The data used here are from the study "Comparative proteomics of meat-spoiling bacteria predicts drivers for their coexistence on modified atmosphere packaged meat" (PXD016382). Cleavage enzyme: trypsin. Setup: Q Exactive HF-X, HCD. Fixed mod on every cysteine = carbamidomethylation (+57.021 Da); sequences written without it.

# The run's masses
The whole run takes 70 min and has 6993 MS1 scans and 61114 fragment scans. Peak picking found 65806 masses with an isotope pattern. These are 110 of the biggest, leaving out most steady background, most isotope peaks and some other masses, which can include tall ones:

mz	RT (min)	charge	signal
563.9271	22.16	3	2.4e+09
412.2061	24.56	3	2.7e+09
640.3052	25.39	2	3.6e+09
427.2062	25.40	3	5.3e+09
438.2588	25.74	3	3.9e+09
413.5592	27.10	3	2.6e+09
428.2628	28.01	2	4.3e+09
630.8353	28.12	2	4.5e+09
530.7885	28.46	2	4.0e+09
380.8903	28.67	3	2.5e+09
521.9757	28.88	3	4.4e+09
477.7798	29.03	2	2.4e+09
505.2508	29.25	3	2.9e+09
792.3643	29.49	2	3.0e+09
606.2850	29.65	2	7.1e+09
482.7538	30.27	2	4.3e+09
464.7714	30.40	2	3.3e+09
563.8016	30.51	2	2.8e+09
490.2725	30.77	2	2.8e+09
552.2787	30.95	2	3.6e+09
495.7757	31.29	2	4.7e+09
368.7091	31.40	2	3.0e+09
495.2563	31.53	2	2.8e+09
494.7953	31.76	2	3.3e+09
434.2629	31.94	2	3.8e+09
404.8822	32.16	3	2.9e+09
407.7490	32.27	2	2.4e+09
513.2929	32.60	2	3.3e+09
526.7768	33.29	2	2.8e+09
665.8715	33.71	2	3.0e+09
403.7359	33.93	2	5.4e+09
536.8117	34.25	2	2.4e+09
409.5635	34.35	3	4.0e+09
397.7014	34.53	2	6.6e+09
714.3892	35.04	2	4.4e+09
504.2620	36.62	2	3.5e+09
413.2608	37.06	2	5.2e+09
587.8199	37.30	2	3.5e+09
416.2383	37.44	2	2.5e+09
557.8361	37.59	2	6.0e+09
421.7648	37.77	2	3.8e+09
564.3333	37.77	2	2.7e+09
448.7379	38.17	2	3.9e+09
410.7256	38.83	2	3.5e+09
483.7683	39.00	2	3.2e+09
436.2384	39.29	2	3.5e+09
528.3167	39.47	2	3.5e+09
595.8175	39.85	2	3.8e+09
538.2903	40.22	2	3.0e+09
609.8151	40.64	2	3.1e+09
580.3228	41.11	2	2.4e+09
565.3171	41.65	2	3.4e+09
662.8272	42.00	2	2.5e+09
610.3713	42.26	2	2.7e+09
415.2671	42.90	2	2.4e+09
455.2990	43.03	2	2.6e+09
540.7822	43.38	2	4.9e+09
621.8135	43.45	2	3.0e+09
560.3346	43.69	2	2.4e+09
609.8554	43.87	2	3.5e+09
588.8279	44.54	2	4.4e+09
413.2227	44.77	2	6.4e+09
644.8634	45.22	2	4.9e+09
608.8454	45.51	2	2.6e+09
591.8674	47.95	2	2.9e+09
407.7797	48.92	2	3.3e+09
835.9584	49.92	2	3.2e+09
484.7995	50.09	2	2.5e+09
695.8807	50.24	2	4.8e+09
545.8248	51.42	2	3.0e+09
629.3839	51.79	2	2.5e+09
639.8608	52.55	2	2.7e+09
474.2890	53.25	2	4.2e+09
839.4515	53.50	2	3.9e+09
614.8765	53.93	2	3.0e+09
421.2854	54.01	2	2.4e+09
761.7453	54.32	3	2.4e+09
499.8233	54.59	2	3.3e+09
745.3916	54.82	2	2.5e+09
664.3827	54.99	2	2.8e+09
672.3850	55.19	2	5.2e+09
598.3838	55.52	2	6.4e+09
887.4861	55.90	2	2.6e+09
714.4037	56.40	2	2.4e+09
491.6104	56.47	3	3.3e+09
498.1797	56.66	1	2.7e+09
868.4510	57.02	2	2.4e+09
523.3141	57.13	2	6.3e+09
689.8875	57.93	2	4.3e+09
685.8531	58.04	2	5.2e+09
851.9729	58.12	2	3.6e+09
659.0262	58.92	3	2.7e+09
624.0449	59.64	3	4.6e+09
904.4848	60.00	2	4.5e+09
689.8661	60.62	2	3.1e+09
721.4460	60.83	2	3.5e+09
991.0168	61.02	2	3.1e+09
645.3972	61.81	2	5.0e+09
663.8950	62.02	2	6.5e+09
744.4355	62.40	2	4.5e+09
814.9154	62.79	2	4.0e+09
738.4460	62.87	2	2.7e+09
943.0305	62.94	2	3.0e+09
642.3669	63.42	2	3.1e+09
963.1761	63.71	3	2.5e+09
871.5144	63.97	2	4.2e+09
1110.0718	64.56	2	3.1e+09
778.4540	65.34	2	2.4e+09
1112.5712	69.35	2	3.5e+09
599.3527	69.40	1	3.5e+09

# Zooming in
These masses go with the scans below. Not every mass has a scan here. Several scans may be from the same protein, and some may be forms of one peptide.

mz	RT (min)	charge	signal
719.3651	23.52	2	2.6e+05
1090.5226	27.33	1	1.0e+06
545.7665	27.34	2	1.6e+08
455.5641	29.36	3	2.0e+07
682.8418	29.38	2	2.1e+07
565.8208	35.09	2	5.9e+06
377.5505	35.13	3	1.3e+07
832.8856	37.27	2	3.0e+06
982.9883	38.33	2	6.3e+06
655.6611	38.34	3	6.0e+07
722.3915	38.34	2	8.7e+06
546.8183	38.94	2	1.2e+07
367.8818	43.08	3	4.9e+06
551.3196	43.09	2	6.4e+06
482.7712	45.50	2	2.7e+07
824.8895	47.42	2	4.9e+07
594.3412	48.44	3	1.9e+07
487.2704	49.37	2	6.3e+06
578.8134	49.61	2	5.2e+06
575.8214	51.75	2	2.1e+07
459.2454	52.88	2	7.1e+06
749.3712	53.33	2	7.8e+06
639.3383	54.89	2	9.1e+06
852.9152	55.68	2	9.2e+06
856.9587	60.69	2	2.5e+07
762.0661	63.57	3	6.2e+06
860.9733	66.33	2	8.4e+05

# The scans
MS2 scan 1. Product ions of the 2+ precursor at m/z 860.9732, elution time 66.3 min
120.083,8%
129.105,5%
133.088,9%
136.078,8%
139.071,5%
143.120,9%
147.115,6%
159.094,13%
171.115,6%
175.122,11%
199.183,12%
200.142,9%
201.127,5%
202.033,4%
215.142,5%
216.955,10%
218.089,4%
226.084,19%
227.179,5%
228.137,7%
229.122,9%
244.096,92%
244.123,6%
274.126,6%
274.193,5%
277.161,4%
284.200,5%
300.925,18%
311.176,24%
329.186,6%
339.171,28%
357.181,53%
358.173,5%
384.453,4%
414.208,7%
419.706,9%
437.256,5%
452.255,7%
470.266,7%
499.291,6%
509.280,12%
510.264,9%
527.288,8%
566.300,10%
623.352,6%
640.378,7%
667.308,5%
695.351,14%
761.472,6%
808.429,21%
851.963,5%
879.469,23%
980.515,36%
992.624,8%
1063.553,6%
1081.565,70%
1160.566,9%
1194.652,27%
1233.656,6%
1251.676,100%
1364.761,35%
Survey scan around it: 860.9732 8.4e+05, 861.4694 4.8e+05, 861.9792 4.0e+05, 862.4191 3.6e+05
Assignment: ENILGLTTAIEEYVR
Match confidence: 99%
Labelled peaks: 136.078 -> Y immonium, 143.120 -> LG-CO internal, 171.115 -> LG internal, 175.122 -> y1, 199.183 -> IL-CO internal, 200.142 -> NI-CO internal, 215.142 -> LT internal, 226.084 -> b2-H2O, 227.179 -> IL internal, 228.137 -> NI internal, 244.096 -> b2, 274.193 -> y2, 284.200 -> ILG internal, 329.186 -> a3, 339.171 -> b3-H2O, 357.181 -> b3, 437.256 -> y3, 452.255 -> b4-H2O, 470.266 -> b4, 499.291 -> a5, 509.280 -> b5-H2O, 510.264 -> b5-NH3, 527.288 -> b5, 566.300 -> y4, 623.352 -> b6-NH3, 640.378 -> b6, 695.351 -> y5, 808.429 -> y6, 851.963 -> prec-H2O^2, 879.469 -> y7, 980.515 -> y8, 1063.553 -> y9-H2O, 1081.565 -> y9, 1194.652 -> y10, 1233.656 -> y11-H2O, 1251.676 -> y11, 1364.761 -> y12

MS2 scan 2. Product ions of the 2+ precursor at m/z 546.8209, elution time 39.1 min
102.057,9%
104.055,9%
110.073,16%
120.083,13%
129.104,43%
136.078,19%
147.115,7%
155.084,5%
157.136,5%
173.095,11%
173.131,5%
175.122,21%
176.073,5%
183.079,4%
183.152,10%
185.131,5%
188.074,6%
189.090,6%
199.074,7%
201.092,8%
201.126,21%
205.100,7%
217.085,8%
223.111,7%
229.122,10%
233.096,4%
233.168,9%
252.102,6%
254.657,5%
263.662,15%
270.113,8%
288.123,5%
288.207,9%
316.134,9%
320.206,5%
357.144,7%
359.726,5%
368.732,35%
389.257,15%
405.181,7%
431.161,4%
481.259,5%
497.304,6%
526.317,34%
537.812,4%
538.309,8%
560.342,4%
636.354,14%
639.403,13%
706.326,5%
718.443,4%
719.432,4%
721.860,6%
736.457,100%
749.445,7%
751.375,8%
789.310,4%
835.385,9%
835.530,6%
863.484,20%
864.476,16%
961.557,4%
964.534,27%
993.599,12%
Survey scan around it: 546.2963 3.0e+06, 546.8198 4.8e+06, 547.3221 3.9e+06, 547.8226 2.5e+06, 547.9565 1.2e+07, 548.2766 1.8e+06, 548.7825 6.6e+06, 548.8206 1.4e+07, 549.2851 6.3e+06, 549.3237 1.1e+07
Assignment: KTNLNSFLR
Match confidence: 99%
Labelled peaks: 120.083 -> F immonium, 175.122 -> y1, 288.207 -> y2, 537.812 -> prec-H2O^2, 538.309 -> prec-NH3^2, 636.354 -> y5, 749.445 -> y6, 863.484 -> y7, 964.534 -> y8

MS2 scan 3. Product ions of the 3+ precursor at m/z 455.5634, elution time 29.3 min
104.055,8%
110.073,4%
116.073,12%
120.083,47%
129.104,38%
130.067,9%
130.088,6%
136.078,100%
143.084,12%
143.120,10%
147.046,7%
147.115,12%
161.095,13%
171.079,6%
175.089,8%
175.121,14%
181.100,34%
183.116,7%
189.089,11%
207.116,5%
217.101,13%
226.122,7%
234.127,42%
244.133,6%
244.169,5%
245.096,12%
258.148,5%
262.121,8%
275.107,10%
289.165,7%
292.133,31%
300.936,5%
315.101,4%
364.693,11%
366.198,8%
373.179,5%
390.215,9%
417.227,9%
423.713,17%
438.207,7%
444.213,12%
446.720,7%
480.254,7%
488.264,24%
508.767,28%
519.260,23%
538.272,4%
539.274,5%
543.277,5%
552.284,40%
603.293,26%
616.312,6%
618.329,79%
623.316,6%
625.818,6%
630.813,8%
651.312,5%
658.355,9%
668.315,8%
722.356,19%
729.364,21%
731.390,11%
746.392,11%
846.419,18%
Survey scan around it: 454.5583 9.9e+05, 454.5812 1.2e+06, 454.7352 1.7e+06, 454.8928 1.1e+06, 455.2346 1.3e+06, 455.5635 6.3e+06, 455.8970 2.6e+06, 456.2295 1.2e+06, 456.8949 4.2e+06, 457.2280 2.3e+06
Assignment: NFSGIDKDAQNR
Match confidence: 99%
Labelled peaks: 120.083 -> F immonium, 175.121 -> y1, 234.127 -> a2, 245.096 -> b2-NH3, 258.148 -> SGI internal, 262.121 -> b2, 289.165 -> y2, 292.133 -> FSG internal, 366.198 -> y6^2, 373.179 -> SGID internal, 417.227 -> y3, 423.713 -> y7^2, 480.254 -> y8^2, 488.264 -> y4, 508.767 -> y9^2, 519.260 -> b5, 543.277 -> y10-H2O^2, 552.284 -> y10^2, 603.293 -> y5, 625.818 -> y11^2, 731.390 -> y6, 846.419 -> y7

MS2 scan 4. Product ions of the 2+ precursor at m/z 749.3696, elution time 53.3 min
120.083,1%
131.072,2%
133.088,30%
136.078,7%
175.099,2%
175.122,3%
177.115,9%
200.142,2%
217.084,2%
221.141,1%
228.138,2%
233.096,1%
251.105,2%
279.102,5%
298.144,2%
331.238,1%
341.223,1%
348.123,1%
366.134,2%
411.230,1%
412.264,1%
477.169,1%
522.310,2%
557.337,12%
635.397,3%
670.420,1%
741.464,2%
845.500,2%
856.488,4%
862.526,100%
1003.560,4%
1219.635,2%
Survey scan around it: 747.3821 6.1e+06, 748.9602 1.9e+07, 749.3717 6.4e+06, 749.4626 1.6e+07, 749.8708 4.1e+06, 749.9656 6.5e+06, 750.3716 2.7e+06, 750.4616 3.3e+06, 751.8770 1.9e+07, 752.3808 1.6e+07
Assignment: YDSEFDAIPEALK
Match confidence: 99%
Labelled peaks: 120.083 -> F immonium, 136.078 -> Y immonium, 251.105 -> a2, 279.102 -> b2, 298.144 -> PEA internal, 331.238 -> y3, 348.123 -> b3-H2O, 366.134 -> b3, 411.230 -> AIPE internal, 477.169 -> b4-H2O, 557.337 -> y5, 670.420 -> y6, 741.464 -> y7, 856.488 -> y8, 1003.560 -> y9, 1219.635 -> y11

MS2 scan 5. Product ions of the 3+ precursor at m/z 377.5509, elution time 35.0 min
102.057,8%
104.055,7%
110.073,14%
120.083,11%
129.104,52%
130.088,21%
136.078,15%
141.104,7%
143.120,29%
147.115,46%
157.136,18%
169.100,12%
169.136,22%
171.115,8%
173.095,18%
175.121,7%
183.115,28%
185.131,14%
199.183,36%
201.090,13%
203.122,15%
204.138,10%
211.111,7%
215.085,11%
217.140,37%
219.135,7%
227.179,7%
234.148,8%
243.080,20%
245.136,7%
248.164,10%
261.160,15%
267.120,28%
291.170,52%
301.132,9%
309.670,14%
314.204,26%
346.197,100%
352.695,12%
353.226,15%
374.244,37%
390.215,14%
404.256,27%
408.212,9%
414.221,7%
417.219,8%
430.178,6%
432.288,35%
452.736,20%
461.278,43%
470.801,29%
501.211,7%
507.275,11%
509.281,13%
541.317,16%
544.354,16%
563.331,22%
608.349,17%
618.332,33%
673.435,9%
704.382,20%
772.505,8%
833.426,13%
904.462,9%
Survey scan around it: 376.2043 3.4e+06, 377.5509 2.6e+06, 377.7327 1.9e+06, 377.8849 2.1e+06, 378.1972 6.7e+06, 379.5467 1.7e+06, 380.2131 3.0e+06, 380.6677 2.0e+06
Assignment: ILAEYHISGK
Match confidence: 99%
Labelled peaks: 102.057 -> E immonium, 110.073 -> H immonium, 129.104 -> y1-H2O, 130.088 -> y1-NH3, 136.078 -> Y immonium, 147.115 -> y1, 199.183 -> a2, 204.138 -> y2, 227.179 -> b2, 291.170 -> y3, 352.695 -> y6^2, 404.256 -> y4, 408.212 -> y7-H2O^2, 414.221 -> YHI internal, 417.219 -> y7^2, 430.178 -> EYH internal, 452.736 -> y8^2, 509.281 -> y9^2, 541.317 -> y5, 704.382 -> y6, 833.426 -> y7, 904.462 -> y8

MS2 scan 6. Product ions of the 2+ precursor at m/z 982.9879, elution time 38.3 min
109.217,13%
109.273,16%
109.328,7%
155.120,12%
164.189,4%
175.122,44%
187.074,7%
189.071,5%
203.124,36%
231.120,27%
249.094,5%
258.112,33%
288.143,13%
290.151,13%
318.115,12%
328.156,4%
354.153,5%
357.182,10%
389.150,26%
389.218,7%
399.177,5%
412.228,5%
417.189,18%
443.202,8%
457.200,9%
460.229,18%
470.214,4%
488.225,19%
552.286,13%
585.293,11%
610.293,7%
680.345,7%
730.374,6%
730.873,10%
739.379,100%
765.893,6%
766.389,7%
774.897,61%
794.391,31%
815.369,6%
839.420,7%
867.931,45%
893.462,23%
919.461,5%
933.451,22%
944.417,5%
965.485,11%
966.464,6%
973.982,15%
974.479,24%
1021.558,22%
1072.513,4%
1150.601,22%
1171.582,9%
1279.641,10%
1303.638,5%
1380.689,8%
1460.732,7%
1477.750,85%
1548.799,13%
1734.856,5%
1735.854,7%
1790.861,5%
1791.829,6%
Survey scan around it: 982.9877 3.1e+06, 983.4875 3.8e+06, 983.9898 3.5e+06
Assignment: VMGEAPTEEKVNQYVDR
Match confidence: 99%
Labelled peaks: 175.122 -> y1, 187.074 -> GE internal, 189.071 -> MG internal, 203.124 -> a2, 231.120 -> b2, 258.112 -> GEA internal, 288.143 -> b3, 290.151 -> y2, 318.115 -> MGE internal, 328.156 -> PTE internal, 389.218 -> y3, 399.177 -> b4-H2O, 417.189 -> b4, 457.200 -> PTEE internal, 460.229 -> a5, 470.214 -> b5-H2O, 488.225 -> b5, 552.286 -> y4, 585.293 -> PTEEK internal, 680.345 -> y5, 730.374 -> y12-H2O^2, 730.873 -> y12-H2O^2 iso1, 739.379 -> y12^2, 765.893 -> y13-H2O^2, 766.389 -> y13-NH3^2, 774.897 -> y13^2, 794.391 -> y6, 815.369 -> b8, 839.420 -> y14^2, 867.931 -> y15^2, 893.462 -> y7, 933.451 -> y16^2, 944.417 -> b9, 973.982 -> prec-H2O^2, 974.479 -> prec-NH3^2, 1021.558 -> y8, 1072.513 -> b10, 1150.601 -> y9, 1171.582 -> b11, 1279.641 -> y10, 1380.689 -> y11, 1460.732 -> y12-NH3, 1477.750 -> y12, 1548.799 -> y13, 1734.856 -> y15, 1735.854 -> y15 iso1, 1790.861 -> b16

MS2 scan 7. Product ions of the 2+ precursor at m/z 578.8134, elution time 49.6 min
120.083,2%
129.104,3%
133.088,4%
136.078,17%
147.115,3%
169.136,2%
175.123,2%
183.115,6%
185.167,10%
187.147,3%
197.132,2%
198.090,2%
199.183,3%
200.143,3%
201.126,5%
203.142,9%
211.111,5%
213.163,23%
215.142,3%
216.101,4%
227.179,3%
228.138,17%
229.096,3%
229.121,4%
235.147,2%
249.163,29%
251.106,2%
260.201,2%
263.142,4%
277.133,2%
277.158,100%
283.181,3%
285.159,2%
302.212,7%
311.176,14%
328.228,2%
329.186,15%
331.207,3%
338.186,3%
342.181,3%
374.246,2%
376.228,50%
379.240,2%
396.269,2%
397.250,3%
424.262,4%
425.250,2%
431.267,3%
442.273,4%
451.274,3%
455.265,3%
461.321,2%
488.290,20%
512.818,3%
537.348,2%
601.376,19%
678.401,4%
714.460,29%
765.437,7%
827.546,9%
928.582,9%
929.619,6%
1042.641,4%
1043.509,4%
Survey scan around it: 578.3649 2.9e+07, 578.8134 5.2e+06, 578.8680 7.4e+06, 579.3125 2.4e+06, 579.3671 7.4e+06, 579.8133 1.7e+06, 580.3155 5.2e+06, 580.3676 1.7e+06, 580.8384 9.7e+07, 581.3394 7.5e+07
Assignment: LDYSNLIYR
Match confidence: 90%
Labelled peaks: 136.078 -> Y immonium, 175.123 -> y1, 201.126 -> a2, 211.111 -> b2-H2O, 229.121 -> b2, 338.186 -> y2, 451.274 -> y3, 678.401 -> y5, 765.437 -> y6
Probable second peptide in the scan: INTILIGGNLK (2+, m/z 578.37): 147.115 -> y1, 228.138 -> b2, 260.201 -> y2, 329.186 -> b3, 374.246 -> y3, 431.267 -> y4, 442.273 -> b4, 488.290 -> y5, 601.376 -> y6, 714.460 -> y7, 827.546 -> y8, 1042.641 -> y10

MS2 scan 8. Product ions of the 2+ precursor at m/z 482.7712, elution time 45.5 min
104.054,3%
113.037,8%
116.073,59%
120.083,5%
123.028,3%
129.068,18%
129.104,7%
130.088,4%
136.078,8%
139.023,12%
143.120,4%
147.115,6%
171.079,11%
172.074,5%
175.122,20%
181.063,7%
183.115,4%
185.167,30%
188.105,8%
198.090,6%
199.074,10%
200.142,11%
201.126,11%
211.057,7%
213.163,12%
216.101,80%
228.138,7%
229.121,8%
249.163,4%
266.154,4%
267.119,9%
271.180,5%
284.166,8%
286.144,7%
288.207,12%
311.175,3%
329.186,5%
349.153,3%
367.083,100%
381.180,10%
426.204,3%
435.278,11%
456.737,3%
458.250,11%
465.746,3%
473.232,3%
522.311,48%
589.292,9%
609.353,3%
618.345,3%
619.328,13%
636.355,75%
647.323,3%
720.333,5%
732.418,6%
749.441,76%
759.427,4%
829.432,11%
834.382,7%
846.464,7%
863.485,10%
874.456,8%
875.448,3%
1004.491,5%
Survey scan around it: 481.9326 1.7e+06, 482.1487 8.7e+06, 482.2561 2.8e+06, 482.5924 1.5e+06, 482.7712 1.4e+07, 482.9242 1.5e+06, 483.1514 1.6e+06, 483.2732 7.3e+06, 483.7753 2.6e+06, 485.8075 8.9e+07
Relative to scan 2, the neutral mass is about 128.10 Da lighter. Recurring here: that scan's y1, y2, y5, y6 and y7.
Assignment: TNLNSFLR
Match confidence: 99%
Labelled peaks: 120.083 -> F immonium, 175.122 -> y1, 188.105 -> a2, 198.090 -> b2-H2O, 199.074 -> b2-NH3, 200.142 -> NL-CO internal, 216.101 -> b2, 228.138 -> NL internal, 271.180 -> y2-NH3, 288.207 -> y2, 311.175 -> b3-H2O, 329.186 -> b3, 349.153 -> NSF internal, 426.204 -> b4-NH3, 435.278 -> y3, 522.311 -> y4, 618.345 -> y5-H2O, 619.328 -> y5-NH3, 636.355 -> y5, 732.418 -> y6-NH3, 749.441 -> y6, 846.464 -> y7-NH3, 863.485 -> y7

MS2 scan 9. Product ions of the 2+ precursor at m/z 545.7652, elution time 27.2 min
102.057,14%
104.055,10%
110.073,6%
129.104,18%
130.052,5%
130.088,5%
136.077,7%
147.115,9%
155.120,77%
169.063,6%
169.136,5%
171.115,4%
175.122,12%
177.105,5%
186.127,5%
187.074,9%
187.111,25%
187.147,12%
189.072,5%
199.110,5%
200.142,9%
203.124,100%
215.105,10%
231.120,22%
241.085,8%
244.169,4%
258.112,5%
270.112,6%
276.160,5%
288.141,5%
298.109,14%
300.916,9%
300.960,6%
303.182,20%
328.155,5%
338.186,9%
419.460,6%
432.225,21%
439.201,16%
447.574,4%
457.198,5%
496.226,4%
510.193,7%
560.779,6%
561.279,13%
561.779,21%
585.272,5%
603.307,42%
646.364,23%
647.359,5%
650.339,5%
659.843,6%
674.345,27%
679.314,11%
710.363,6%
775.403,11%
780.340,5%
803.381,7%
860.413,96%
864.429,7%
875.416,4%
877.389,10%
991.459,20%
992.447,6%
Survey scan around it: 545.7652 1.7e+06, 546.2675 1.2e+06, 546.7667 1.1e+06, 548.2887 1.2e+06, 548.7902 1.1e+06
Compared with scan 6, the neutral mass is about 874.45 Da lighter. Shared peaks include that scan's b2 and b3. Shifted by that mass: that scan's y8 to 147.115 (y1 here), y9 to 276.160 (y2 here), y12 to 603.307 (y5 here), y13 to 674.345 (y6 here), y15 to 860.413 (y8 here).
Assignment: VMGEAPTEEK
Match confidence: 99%
Labelled peaks: 102.057 -> E immonium, 104.055 -> M immonium, 129.104 -> y1-H2O, 130.088 -> y1-NH3, 147.115 -> y1, 169.063 -> GE-H2O internal, 171.115 -> PT-CO internal, 187.074 -> GE internal, 189.072 -> MG internal, 199.110 -> PT internal, 203.124 -> a2, 231.120 -> b2, 258.112 -> GEA internal, 276.160 -> y2, 288.141 -> b3, 328.155 -> PTE internal, 457.198 -> PTEE internal, 496.226 -> y9^2, 585.272 -> b6, 603.307 -> y5, 674.345 -> y6, 803.381 -> y7, 860.413 -> y8, 991.459 -> y9

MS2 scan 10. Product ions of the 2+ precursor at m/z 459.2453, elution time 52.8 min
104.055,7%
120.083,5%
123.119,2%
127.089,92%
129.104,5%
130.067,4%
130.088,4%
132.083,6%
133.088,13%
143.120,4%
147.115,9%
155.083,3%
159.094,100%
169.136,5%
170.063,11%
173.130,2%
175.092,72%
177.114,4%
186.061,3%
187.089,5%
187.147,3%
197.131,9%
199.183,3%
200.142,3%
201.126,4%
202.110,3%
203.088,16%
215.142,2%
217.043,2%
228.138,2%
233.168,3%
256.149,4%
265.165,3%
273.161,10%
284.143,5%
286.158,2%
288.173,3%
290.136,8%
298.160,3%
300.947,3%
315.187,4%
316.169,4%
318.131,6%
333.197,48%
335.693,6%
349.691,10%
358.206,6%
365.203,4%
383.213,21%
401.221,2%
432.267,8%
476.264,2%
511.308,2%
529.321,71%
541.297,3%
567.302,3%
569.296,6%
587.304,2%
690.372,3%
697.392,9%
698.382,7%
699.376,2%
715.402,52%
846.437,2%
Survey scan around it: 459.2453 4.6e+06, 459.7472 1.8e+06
Assignment: AMWPVWK
Match confidence: 99%
Labelled peaks: 104.055 -> M immonium, 129.104 -> y1-H2O, 130.088 -> y1-NH3, 147.115 -> y1, 159.094 -> W immonium, 169.136 -> PV-CO internal, 175.092 -> a2, 197.131 -> PV internal, 203.088 -> b2, 256.149 -> WP-CO internal, 265.165 -> y4^2, 284.143 -> WP internal, 286.158 -> VW internal, 290.136 -> MW-CO internal, 315.187 -> y2-H2O, 316.169 -> y2-NH3, 318.131 -> MW internal, 333.197 -> y2, 349.691 -> y5-NH3^2, 358.206 -> y5^2, 383.213 -> WPV internal, 432.267 -> y3, 511.308 -> y4-H2O, 529.321 -> y4, 569.296 -> WPVW internal, 698.382 -> y5-NH3, 715.402 -> y5, 846.437 -> y6

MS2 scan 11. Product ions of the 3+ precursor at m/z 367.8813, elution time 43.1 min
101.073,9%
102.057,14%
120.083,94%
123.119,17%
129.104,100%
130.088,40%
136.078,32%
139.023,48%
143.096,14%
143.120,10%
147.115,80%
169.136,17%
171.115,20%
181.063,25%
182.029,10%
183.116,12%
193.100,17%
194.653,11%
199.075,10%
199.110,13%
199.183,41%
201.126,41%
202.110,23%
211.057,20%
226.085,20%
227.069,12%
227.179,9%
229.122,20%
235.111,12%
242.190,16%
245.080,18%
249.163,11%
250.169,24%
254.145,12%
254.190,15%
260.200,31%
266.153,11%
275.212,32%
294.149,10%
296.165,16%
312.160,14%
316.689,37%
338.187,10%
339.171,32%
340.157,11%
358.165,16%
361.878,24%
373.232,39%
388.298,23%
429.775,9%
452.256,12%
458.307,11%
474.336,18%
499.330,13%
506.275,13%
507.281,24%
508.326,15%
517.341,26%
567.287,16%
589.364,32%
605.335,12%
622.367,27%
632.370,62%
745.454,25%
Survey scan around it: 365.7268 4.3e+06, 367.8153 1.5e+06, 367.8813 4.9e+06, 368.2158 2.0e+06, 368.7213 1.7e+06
Assignment: QDLLDEIKK
Match confidence: 99%
Labelled peaks: 101.073 -> a1, 102.057 -> E immonium, 129.104 -> y1-H2O, 130.088 -> y1-NH3, 147.115 -> y1, 194.653 -> y3^2, 226.085 -> b2-H2O, 227.069 -> b2-NH3, 250.169 -> y4-H2O^2, 275.212 -> y2, 316.689 -> y5^2, 339.171 -> b3-H2O, 340.157 -> b3-NH3, 358.165 -> LDE internal, 361.878 -> prec-H2O^3, 373.232 -> y6^2, 388.298 -> y3, 429.775 -> y7^2, 452.256 -> b4-H2O, 499.330 -> y4-H2O, 517.341 -> y4, 567.287 -> b5-H2O, 632.370 -> y5, 745.454 -> y6

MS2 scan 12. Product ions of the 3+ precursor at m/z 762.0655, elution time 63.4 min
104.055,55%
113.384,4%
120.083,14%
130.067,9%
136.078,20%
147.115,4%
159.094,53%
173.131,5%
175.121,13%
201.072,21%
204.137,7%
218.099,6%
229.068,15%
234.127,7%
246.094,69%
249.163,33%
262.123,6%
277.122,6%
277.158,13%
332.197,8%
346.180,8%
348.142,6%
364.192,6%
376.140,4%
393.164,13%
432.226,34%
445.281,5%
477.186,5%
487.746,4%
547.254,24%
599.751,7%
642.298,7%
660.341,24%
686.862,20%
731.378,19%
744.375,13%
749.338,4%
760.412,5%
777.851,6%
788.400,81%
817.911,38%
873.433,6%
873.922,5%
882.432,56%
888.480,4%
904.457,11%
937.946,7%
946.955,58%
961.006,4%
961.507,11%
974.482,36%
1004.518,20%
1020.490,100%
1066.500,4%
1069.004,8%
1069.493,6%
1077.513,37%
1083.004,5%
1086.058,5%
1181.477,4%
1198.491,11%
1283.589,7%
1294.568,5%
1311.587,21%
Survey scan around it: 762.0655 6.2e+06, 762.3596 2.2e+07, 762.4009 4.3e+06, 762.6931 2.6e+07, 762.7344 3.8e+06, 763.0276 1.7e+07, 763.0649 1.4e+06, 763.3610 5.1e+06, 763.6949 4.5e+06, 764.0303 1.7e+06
Assignment: IYSITDEGKEFLQEWIQGK
Match confidence: 90%
Labelled peaks: 120.083 -> F immonium, 136.078 -> Y immonium, 147.115 -> y1, 159.094 -> W immonium, 204.137 -> y2, 249.163 -> a2, 277.158 -> b2, 332.197 -> y3, 346.180 -> b3-H2O, 364.192 -> b3, 445.281 -> y4, 760.412 -> y6, 904.457 -> y15^2, 961.006 -> y16^2, 1004.518 -> y17^2, 1086.058 -> y18^2
Probable second peptide in the scan: MNFEEFDRELWGAIDQER (3+, m/z 762.36): 175.121 -> y1, 246.094 -> b2, 393.164 -> b3, 432.226 -> y3, 547.254 -> y4, 660.341 -> y5, 731.378 -> y6, 788.400 -> y7, 974.482 -> y8, 1311.587 -> b10

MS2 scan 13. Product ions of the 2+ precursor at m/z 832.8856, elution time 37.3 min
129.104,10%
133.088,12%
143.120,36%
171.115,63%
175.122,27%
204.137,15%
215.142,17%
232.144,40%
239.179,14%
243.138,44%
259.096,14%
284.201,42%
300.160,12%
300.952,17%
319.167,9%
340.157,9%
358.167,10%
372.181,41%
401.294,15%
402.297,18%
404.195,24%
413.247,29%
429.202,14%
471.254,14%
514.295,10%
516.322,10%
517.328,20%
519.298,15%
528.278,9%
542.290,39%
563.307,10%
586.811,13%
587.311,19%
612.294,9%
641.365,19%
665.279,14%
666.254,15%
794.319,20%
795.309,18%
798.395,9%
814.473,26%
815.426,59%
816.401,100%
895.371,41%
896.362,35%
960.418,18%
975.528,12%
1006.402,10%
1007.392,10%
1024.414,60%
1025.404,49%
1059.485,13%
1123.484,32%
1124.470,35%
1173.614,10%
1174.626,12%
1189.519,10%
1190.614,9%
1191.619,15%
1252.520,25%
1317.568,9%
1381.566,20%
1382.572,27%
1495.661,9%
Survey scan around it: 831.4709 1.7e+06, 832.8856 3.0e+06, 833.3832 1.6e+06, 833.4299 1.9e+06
Assignment: AVIEEVETEM[Oxidation]NGDGR
Match confidence: 99%
Labelled peaks: 143.120 -> a2, 171.115 -> b2, 175.122 -> y1, 232.144 -> y2, 284.201 -> b3, 340.157 -> EEV-H2O internal, 358.167 -> EEV internal, 372.181 -> IEE internal, 404.195 -> y4, 413.247 -> b4, 471.254 -> VIEE internal, 514.295 -> a5, 542.290 -> b5, 641.365 -> b6, 665.279 -> y6, 794.319 -> y7, 895.371 -> y8, 960.418 -> y9-CH4SO, 1006.402 -> y9-H2O, 1007.392 -> y9-NH3, 1024.414 -> y9, 1059.485 -> y10-CH4SO, 1123.484 -> y10, 1252.520 -> y11, 1317.568 -> y12-CH4SO, 1381.566 -> y12, 1382.572 -> y12 iso1

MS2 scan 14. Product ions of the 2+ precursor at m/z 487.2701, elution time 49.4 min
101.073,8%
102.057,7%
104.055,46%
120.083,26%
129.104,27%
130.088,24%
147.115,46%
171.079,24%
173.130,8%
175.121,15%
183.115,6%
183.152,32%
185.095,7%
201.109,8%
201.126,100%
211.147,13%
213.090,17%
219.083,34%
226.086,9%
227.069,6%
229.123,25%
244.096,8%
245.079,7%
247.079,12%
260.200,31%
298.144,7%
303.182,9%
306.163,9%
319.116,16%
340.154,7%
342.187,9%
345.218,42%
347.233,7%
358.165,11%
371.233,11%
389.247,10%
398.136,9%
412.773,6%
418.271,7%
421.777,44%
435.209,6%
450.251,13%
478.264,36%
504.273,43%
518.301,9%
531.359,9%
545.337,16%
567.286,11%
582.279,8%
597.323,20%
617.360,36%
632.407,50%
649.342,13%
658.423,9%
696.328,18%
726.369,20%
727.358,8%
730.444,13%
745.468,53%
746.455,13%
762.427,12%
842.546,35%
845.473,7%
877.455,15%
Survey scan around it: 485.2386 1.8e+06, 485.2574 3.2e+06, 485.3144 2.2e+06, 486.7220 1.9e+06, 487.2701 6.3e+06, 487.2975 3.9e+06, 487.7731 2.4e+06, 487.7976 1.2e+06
Relative to scan 11, this peptide measures about 128.10 Da lighter. The peaks in common include that scan's y1. Shifted by that mass: scan 11's y3 to 260.200 (y2 here), y4 to 389.247 (y3 here), y5 to 504.273 (y4 here), y6 to 617.360 (y5 here).
Assignment: QDLLDEIK
Match confidence: 99%
Labelled peaks: 101.073 -> a1, 102.057 -> E immonium, 129.104 -> y1-H2O, 130.088 -> y1-NH3, 147.115 -> y1, 226.086 -> b2-H2O, 227.069 -> b2-NH3, 244.096 -> b2, 260.200 -> y2, 340.154 -> b3-NH3, 358.165 -> LDE internal, 371.233 -> y3-H2O, 389.247 -> y3, 478.264 -> prec-H2O^2, 504.273 -> y4, 567.286 -> b5-H2O, 617.360 -> y5, 696.328 -> b6-H2O, 730.444 -> y6, 845.473 -> y7

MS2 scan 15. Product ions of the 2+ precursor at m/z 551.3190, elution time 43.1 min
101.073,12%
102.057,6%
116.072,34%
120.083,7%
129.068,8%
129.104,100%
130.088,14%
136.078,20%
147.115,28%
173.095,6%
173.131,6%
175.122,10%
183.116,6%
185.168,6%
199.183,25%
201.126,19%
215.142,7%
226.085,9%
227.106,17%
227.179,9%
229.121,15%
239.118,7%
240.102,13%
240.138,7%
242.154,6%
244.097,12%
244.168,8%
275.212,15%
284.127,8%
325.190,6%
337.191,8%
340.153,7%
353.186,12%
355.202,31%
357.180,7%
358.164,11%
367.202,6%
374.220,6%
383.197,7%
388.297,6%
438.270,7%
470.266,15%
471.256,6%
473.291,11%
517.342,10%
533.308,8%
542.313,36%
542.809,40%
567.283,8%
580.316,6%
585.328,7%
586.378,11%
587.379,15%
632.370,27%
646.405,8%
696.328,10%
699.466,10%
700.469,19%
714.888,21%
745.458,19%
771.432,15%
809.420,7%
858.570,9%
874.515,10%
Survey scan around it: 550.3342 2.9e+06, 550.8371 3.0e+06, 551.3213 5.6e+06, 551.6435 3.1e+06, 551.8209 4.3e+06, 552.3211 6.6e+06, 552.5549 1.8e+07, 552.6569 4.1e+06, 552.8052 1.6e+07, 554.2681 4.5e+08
Same neutral mass as scan 11, in a different charge state and at about the same time. Recurring here: that scan's y1, y2, y3, y4, y5 and y6.
Assignment: QDLLDEIKK
Match confidence: 99%
Labelled peaks: 101.073 -> a1, 102.057 -> E immonium, 129.104 -> y1-H2O, 130.088 -> y1-NH3, 147.115 -> y1, 226.085 -> b2-H2O, 244.097 -> b2, 275.212 -> y2, 340.153 -> b3-NH3, 357.180 -> b3, 358.164 -> LDE internal, 388.297 -> y3, 470.266 -> b4, 517.342 -> y4, 542.313 -> prec-H2O^2, 542.809 -> prec-NH3^2, 567.283 -> b5-H2O, 632.370 -> y5, 696.328 -> b6-H2O, 745.458 -> y6, 809.420 -> b7-H2O
Probable second peptide in the scan: EATVLIVAQR (2+, m/z 550.33): 175.122 -> y1, 374.220 -> y3, 473.291 -> y4, 586.378 -> y5, 699.466 -> y6

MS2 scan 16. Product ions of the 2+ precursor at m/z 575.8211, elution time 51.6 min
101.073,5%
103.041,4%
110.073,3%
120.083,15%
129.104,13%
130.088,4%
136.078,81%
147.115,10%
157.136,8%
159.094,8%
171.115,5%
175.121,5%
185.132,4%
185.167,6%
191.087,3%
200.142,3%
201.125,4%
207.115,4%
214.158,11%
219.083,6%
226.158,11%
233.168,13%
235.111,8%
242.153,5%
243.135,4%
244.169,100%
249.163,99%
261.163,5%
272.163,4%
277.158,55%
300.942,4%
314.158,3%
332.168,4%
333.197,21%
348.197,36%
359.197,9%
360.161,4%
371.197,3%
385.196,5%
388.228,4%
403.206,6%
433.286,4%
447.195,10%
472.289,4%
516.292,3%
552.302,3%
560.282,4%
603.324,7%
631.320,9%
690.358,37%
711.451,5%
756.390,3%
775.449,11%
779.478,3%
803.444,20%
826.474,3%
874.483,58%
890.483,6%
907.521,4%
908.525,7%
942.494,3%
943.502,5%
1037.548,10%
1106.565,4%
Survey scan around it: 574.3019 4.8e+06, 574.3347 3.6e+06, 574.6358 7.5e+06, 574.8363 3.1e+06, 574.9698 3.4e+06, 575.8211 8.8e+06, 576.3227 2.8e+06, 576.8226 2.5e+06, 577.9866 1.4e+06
Assignment: LYAISMIDPK
Match confidence: 99%
Labelled peaks: 129.104 -> y1-H2O, 130.088 -> y1-NH3, 136.078 -> Y immonium, 147.115 -> y1, 157.136 -> AI-CO internal, 185.132 -> AI internal, 191.087 -> SM-CO internal, 201.125 -> IS internal, 207.115 -> YA-CO internal, 219.083 -> SM internal, 226.158 -> y2-H2O, 235.111 -> YA internal, 244.169 -> y2, 249.163 -> a2, 272.163 -> AIS internal, 277.158 -> b2, 314.158 -> ISM-H2O internal, 332.168 -> ISM internal, 348.197 -> b3, 359.197 -> y3, 360.161 -> MID internal, 403.206 -> AISM internal, 447.195 -> SMID internal, 603.324 -> y5, 690.358 -> y6, 803.444 -> y7, 874.483 -> y8, 1037.548 -> y9

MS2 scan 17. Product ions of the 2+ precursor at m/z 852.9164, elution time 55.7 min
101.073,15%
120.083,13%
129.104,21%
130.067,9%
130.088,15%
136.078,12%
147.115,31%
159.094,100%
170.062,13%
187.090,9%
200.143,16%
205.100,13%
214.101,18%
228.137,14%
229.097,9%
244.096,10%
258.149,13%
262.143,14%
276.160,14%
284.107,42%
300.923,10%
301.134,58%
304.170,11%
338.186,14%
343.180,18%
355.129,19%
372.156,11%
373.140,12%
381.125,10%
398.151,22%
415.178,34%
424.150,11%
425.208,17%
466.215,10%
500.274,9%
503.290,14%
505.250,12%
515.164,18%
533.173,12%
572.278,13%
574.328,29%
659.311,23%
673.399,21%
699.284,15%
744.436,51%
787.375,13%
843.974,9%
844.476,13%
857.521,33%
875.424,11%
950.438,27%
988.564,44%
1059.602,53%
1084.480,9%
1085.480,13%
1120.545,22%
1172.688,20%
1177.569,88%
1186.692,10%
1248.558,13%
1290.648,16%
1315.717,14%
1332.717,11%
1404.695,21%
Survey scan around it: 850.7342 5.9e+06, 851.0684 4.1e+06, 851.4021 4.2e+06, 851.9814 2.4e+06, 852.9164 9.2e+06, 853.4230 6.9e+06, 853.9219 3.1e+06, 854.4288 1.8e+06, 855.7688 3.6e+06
Assignment: WNNLGGLYQSFYDK
Match confidence: 99%
Labelled peaks: 101.073 -> Q immonium, 120.083 -> F immonium, 129.104 -> y1-H2O, 130.088 -> y1-NH3, 136.078 -> Y immonium, 147.115 -> y1, 159.094 -> W immonium, 200.143 -> NL-CO internal, 228.137 -> NL internal, 229.097 -> NN internal, 262.143 -> y2, 284.107 -> b2-NH3, 301.134 -> b2, 398.151 -> b3-NH3, 415.178 -> b3, 425.208 -> y3, 572.278 -> y4, 659.311 -> y5, 787.375 -> y6, 950.438 -> y7, 1120.545 -> y9, 1177.569 -> y10, 1290.648 -> y11, 1404.695 -> y12
Probable second peptide in the scan: EDQCLAMIAVADQIK (2+, m/z 852.93): 373.140 -> b3, 503.290 -> y4, 533.173 -> b4, 574.328 -> y5, 673.399 -> y6, 744.436 -> y7, 857.521 -> y8, 988.564 -> y9, 1059.602 -> y10, 1172.688 -> y11, 1332.717 -> y12

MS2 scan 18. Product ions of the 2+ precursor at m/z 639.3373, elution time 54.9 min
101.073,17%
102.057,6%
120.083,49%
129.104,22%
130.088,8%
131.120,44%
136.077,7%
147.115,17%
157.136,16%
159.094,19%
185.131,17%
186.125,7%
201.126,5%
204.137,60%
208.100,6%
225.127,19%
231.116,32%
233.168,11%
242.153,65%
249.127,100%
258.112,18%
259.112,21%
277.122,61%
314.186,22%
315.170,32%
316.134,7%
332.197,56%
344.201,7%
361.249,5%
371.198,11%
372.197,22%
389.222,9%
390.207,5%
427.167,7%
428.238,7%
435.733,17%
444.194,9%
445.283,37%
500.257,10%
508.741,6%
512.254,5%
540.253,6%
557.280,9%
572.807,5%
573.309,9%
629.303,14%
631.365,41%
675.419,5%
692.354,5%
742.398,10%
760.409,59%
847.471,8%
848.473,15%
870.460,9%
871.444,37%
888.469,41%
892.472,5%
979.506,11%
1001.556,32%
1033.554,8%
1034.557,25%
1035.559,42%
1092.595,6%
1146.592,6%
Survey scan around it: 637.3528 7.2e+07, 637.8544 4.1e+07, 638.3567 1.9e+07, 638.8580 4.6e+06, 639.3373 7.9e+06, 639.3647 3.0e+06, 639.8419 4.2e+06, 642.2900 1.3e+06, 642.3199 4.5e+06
Compared with scan 12, the neutral mass is about 1006.51 Da lighter. The peaks in common include scan 12's y1, y2, y3, y4 and y6.
Assignment: EFLQEWIQGK
Match confidence: 99%
Labelled peaks: 101.073 -> Q immonium, 102.057 -> a1, 120.083 -> F immonium, 129.104 -> y1-H2O, 130.088 -> y1-NH3, 147.115 -> y1, 159.094 -> W immonium, 186.125 -> y2-H2O, 204.137 -> y2, 242.153 -> LQ internal, 249.127 -> a2, 258.112 -> QE internal, 259.112 -> b2-H2O, 277.122 -> b2, 314.186 -> y3-H2O, 315.170 -> y3-NH3, 316.134 -> EW internal, 332.197 -> y3, 371.198 -> LQE internal, 372.197 -> b3-H2O, 389.222 -> FLQ internal, 390.207 -> b3, 428.238 -> WIQ internal, 435.733 -> y7-H2O^2, 444.194 -> QEW internal, 445.283 -> y4, 500.257 -> b4-H2O, 557.280 -> LQEW internal, 629.303 -> b5-H2O, 631.365 -> y5, 742.398 -> y6-H2O, 760.409 -> y6, 870.460 -> y7-H2O, 871.444 -> y7-NH3, 888.469 -> y7, 1001.556 -> y8

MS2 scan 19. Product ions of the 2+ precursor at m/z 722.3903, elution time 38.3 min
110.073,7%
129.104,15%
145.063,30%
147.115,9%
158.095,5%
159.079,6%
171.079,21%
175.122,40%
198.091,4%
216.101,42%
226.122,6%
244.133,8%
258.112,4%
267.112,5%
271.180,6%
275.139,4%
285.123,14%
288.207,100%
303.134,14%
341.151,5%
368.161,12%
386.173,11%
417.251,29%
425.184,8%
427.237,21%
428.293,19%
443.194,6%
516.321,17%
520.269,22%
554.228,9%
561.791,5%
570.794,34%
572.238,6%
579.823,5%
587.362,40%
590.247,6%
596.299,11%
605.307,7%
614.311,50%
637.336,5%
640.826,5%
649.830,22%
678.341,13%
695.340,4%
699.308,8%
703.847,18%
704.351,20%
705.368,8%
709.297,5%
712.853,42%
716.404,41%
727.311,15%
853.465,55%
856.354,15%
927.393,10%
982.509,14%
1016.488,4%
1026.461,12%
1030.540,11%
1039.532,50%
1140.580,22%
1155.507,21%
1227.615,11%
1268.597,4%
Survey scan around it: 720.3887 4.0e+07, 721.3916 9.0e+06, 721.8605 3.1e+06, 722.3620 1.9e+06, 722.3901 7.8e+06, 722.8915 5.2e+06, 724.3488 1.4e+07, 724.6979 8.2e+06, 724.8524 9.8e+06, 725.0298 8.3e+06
Assignment: VADKN[Deamidated]GAMEVPAIK
Match confidence: 60%
Labelled peaks: 129.104 -> y1-H2O, 147.115 -> y1, 386.173 -> b8-NH3^2, 428.293 -> y4, 579.823 -> y11^2, 637.336 -> y12^2, 640.826 -> b13-NH3^2, 1016.488 -> b10, 1030.540 -> y10

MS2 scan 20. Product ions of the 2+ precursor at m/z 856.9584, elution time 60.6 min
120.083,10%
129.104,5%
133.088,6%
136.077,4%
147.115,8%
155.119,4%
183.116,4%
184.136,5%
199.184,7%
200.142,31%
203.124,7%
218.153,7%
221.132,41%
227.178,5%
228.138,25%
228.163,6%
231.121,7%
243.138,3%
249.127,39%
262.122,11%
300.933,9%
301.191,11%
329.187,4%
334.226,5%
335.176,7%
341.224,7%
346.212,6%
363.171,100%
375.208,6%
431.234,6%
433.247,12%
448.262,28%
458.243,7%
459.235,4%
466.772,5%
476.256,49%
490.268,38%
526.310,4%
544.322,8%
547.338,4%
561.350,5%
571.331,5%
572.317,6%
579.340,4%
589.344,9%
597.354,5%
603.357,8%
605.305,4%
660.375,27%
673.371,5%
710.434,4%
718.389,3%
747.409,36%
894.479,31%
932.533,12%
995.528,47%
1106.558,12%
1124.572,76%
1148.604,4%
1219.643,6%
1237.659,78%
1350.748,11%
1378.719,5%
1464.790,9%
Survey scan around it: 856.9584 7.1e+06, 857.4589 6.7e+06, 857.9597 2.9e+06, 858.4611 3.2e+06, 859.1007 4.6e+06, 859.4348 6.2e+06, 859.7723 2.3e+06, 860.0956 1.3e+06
Assignment: TFNIIETFSGIGSQAK
Match confidence: 99%
Labelled peaks: 120.083 -> F immonium, 129.104 -> y1-H2O, 147.115 -> y1, 199.184 -> II-CO internal, 200.142 -> y2-H2O, 218.153 -> y2, 221.132 -> a2, 227.178 -> II internal, 228.138 -> NI internal, 243.138 -> IE internal, 249.127 -> b2, 262.122 -> FN internal, 329.187 -> y3-NH3, 335.176 -> a3, 341.224 -> NII internal, 346.212 -> y3, 363.171 -> b3, 375.208 -> FNI internal, 433.247 -> y4, 448.262 -> a4, 458.243 -> b4-H2O, 476.256 -> b4, 490.268 -> y5, 561.350 -> a5, 571.331 -> b5-H2O, 572.317 -> b5-NH3, 589.344 -> b5, 603.357 -> y6, 660.375 -> y7, 718.389 -> b6, 747.409 -> y8, 894.479 -> y9, 995.528 -> y10, 1106.558 -> y11-H2O, 1124.572 -> y11, 1219.643 -> y12-H2O, 1237.659 -> y12, 1350.748 -> y13, 1464.790 -> y14

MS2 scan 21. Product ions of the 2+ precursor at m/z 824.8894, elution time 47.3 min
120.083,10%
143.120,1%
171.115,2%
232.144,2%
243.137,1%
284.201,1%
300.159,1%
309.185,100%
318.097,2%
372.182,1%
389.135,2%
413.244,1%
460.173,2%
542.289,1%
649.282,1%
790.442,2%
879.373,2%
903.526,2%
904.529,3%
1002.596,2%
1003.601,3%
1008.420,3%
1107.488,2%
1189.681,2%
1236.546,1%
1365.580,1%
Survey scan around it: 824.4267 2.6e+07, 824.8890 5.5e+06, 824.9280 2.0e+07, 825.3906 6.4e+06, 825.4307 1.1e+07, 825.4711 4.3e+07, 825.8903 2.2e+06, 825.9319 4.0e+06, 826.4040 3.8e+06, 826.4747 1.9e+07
Relative to scan 13, this peptide measures about 15.99 Da lighter. Recurring here: that scan's b2, b3, b4, b5 and y2. Shifted by that mass: scan 13's y6 to 649.282, y8 to 879.373, y9 to 1008.420, y10 to 1107.488, y12 to 1365.580.
Assignment: AVIEEVETEMNGDGR
Match confidence: 90%
Labelled peaks: 143.120 -> a2, 171.115 -> b2, 232.144 -> y2, 284.201 -> b3, 413.244 -> b4, 542.289 -> b5, 649.282 -> y6, 879.373 -> y8, 1008.420 -> y9, 1107.488 -> y10, 1365.580 -> y12
Probable second peptide in the scan: DSDAAWVLSGEKLEK (2+, m/z 824.43): 318.097 -> b3, 389.135 -> b4, 460.173 -> b5, 790.442 -> y7, 903.526 -> y8, 1002.596 -> y9

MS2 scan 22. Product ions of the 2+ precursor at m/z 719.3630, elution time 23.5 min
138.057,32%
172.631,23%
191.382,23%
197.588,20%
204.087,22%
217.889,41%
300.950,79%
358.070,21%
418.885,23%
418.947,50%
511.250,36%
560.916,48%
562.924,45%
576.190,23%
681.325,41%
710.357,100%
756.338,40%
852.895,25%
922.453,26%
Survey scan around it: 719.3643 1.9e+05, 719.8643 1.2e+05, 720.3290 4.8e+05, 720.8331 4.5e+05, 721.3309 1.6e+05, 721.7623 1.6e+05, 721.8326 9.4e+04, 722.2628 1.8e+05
Assignment: none found

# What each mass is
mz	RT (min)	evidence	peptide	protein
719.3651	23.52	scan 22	not assigned	-
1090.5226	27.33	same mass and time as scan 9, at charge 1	VMGEAPTEEK	glmM
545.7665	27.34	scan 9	VMGEAPTEEK	glmM
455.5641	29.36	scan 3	NFSGIDKDAQNR	Cytosine-specific methyltransferase (A0AAW8RAS8)
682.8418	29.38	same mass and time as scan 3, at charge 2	NFSGIDKDAQNR	Cytosine-specific methyltransferase (A0AAW8RAS8)
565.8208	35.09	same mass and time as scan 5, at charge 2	ILAEYHISGK	Cytosine-specific methyltransferase (A0AAW8RAS8)
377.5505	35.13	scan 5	ILAEYHISGK	Cytosine-specific methyltransferase (A0AAW8RAS8)
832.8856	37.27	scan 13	AVIEEVETEM[Oxidation]NGDGR	glmM
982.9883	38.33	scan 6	VMGEAPTEEKVNQYVDR	glmM
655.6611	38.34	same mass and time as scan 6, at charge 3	VMGEAPTEEKVNQYVDR	glmM
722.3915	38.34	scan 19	VADKN[Deamidated]GAMEVPAIK (uncertain)	glmM, if the peptide is right
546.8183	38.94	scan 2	KTNLNSFLR	Cytosine-specific methyltransferase (A0AAW8RAS8)
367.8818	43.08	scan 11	QDLLDEIKK	Cytoplasmic protein (A0A7Z8CZS0)
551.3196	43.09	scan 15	QDLLDEIKK	Cytoplasmic protein (A0A7Z8CZS0)
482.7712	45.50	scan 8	TNLNSFLR	Cytosine-specific methyltransferase (A0AAW8RAS8)
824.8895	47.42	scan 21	AVIEEVETEMNGDGR	glmM
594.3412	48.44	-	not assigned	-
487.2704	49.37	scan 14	QDLLDEIK	Cytoplasmic protein (A0A7Z8CZS0)
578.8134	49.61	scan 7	LDYSNLIYR	Cytosine-specific methyltransferase (A0AAW8RAS8)
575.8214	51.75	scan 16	LYAISMIDPK	PadR family transcriptional regulator (A0A7Z8D1G6)
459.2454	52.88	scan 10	AMWPVWK	Cytoplasmic protein (A0A7Z8CZS0)
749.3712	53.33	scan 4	YDSEFDAIPEALK	Cytoplasmic protein (A0A7Z8CZS0)
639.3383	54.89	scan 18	EFLQEWIQGK	PadR family transcriptional regulator (A0A7Z8D1G6)
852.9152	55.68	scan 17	WNNLGGLYQSFYDK	Cytoplasmic protein (A0A7Z8CZS0)
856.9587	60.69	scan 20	TFNIIETFSGIGSQAK	Cytosine-specific methyltransferase (A0AAW8RAS8)
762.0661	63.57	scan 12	IYSITDEGKEFLQEWIQGK	PadR family transcriptional regulator (A0A7Z8D1G6)
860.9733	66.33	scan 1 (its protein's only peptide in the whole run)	ENILGLTTAIEEYVR	DgaE family pyridoxal phosphate-dependent ammonia lyase (A0AAW8RAE8) (rests on one peptide)

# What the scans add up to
- Scans 2, 3, 5, 7, 8 and 20: 6 peptides of Cytosine-specific methyltransferase (MX635_10185, A0AAW8RAS8). These scans cover residues 2-17, 146-157, 167-176 and 265-282 of its 425 residues.
- Scans 4, 10, 11, 14, 15 and 17: 5 peptides of Cytoplasmic protein (CKN69_04720, A0A7Z8CZS0). These scans cover residues 8-16, 21-33, 80-93 and 138-144 of its 176 residues.
- Scans 6, 9, 13 and 21: 3 peptides of Phosphoglucosamine mutase (glmM, A0A2R7ZWE5). These scans cover residues 395-409 and 423-439 of its 452 residues. Scan 19 may belong here too.
- Scans 12, 16 and 18: 3 peptides of PadR family transcriptional regulator (CKN69_05185, A0A7Z8D1G6). These scans cover residues 63-81 and 95-104 of its 186 residues.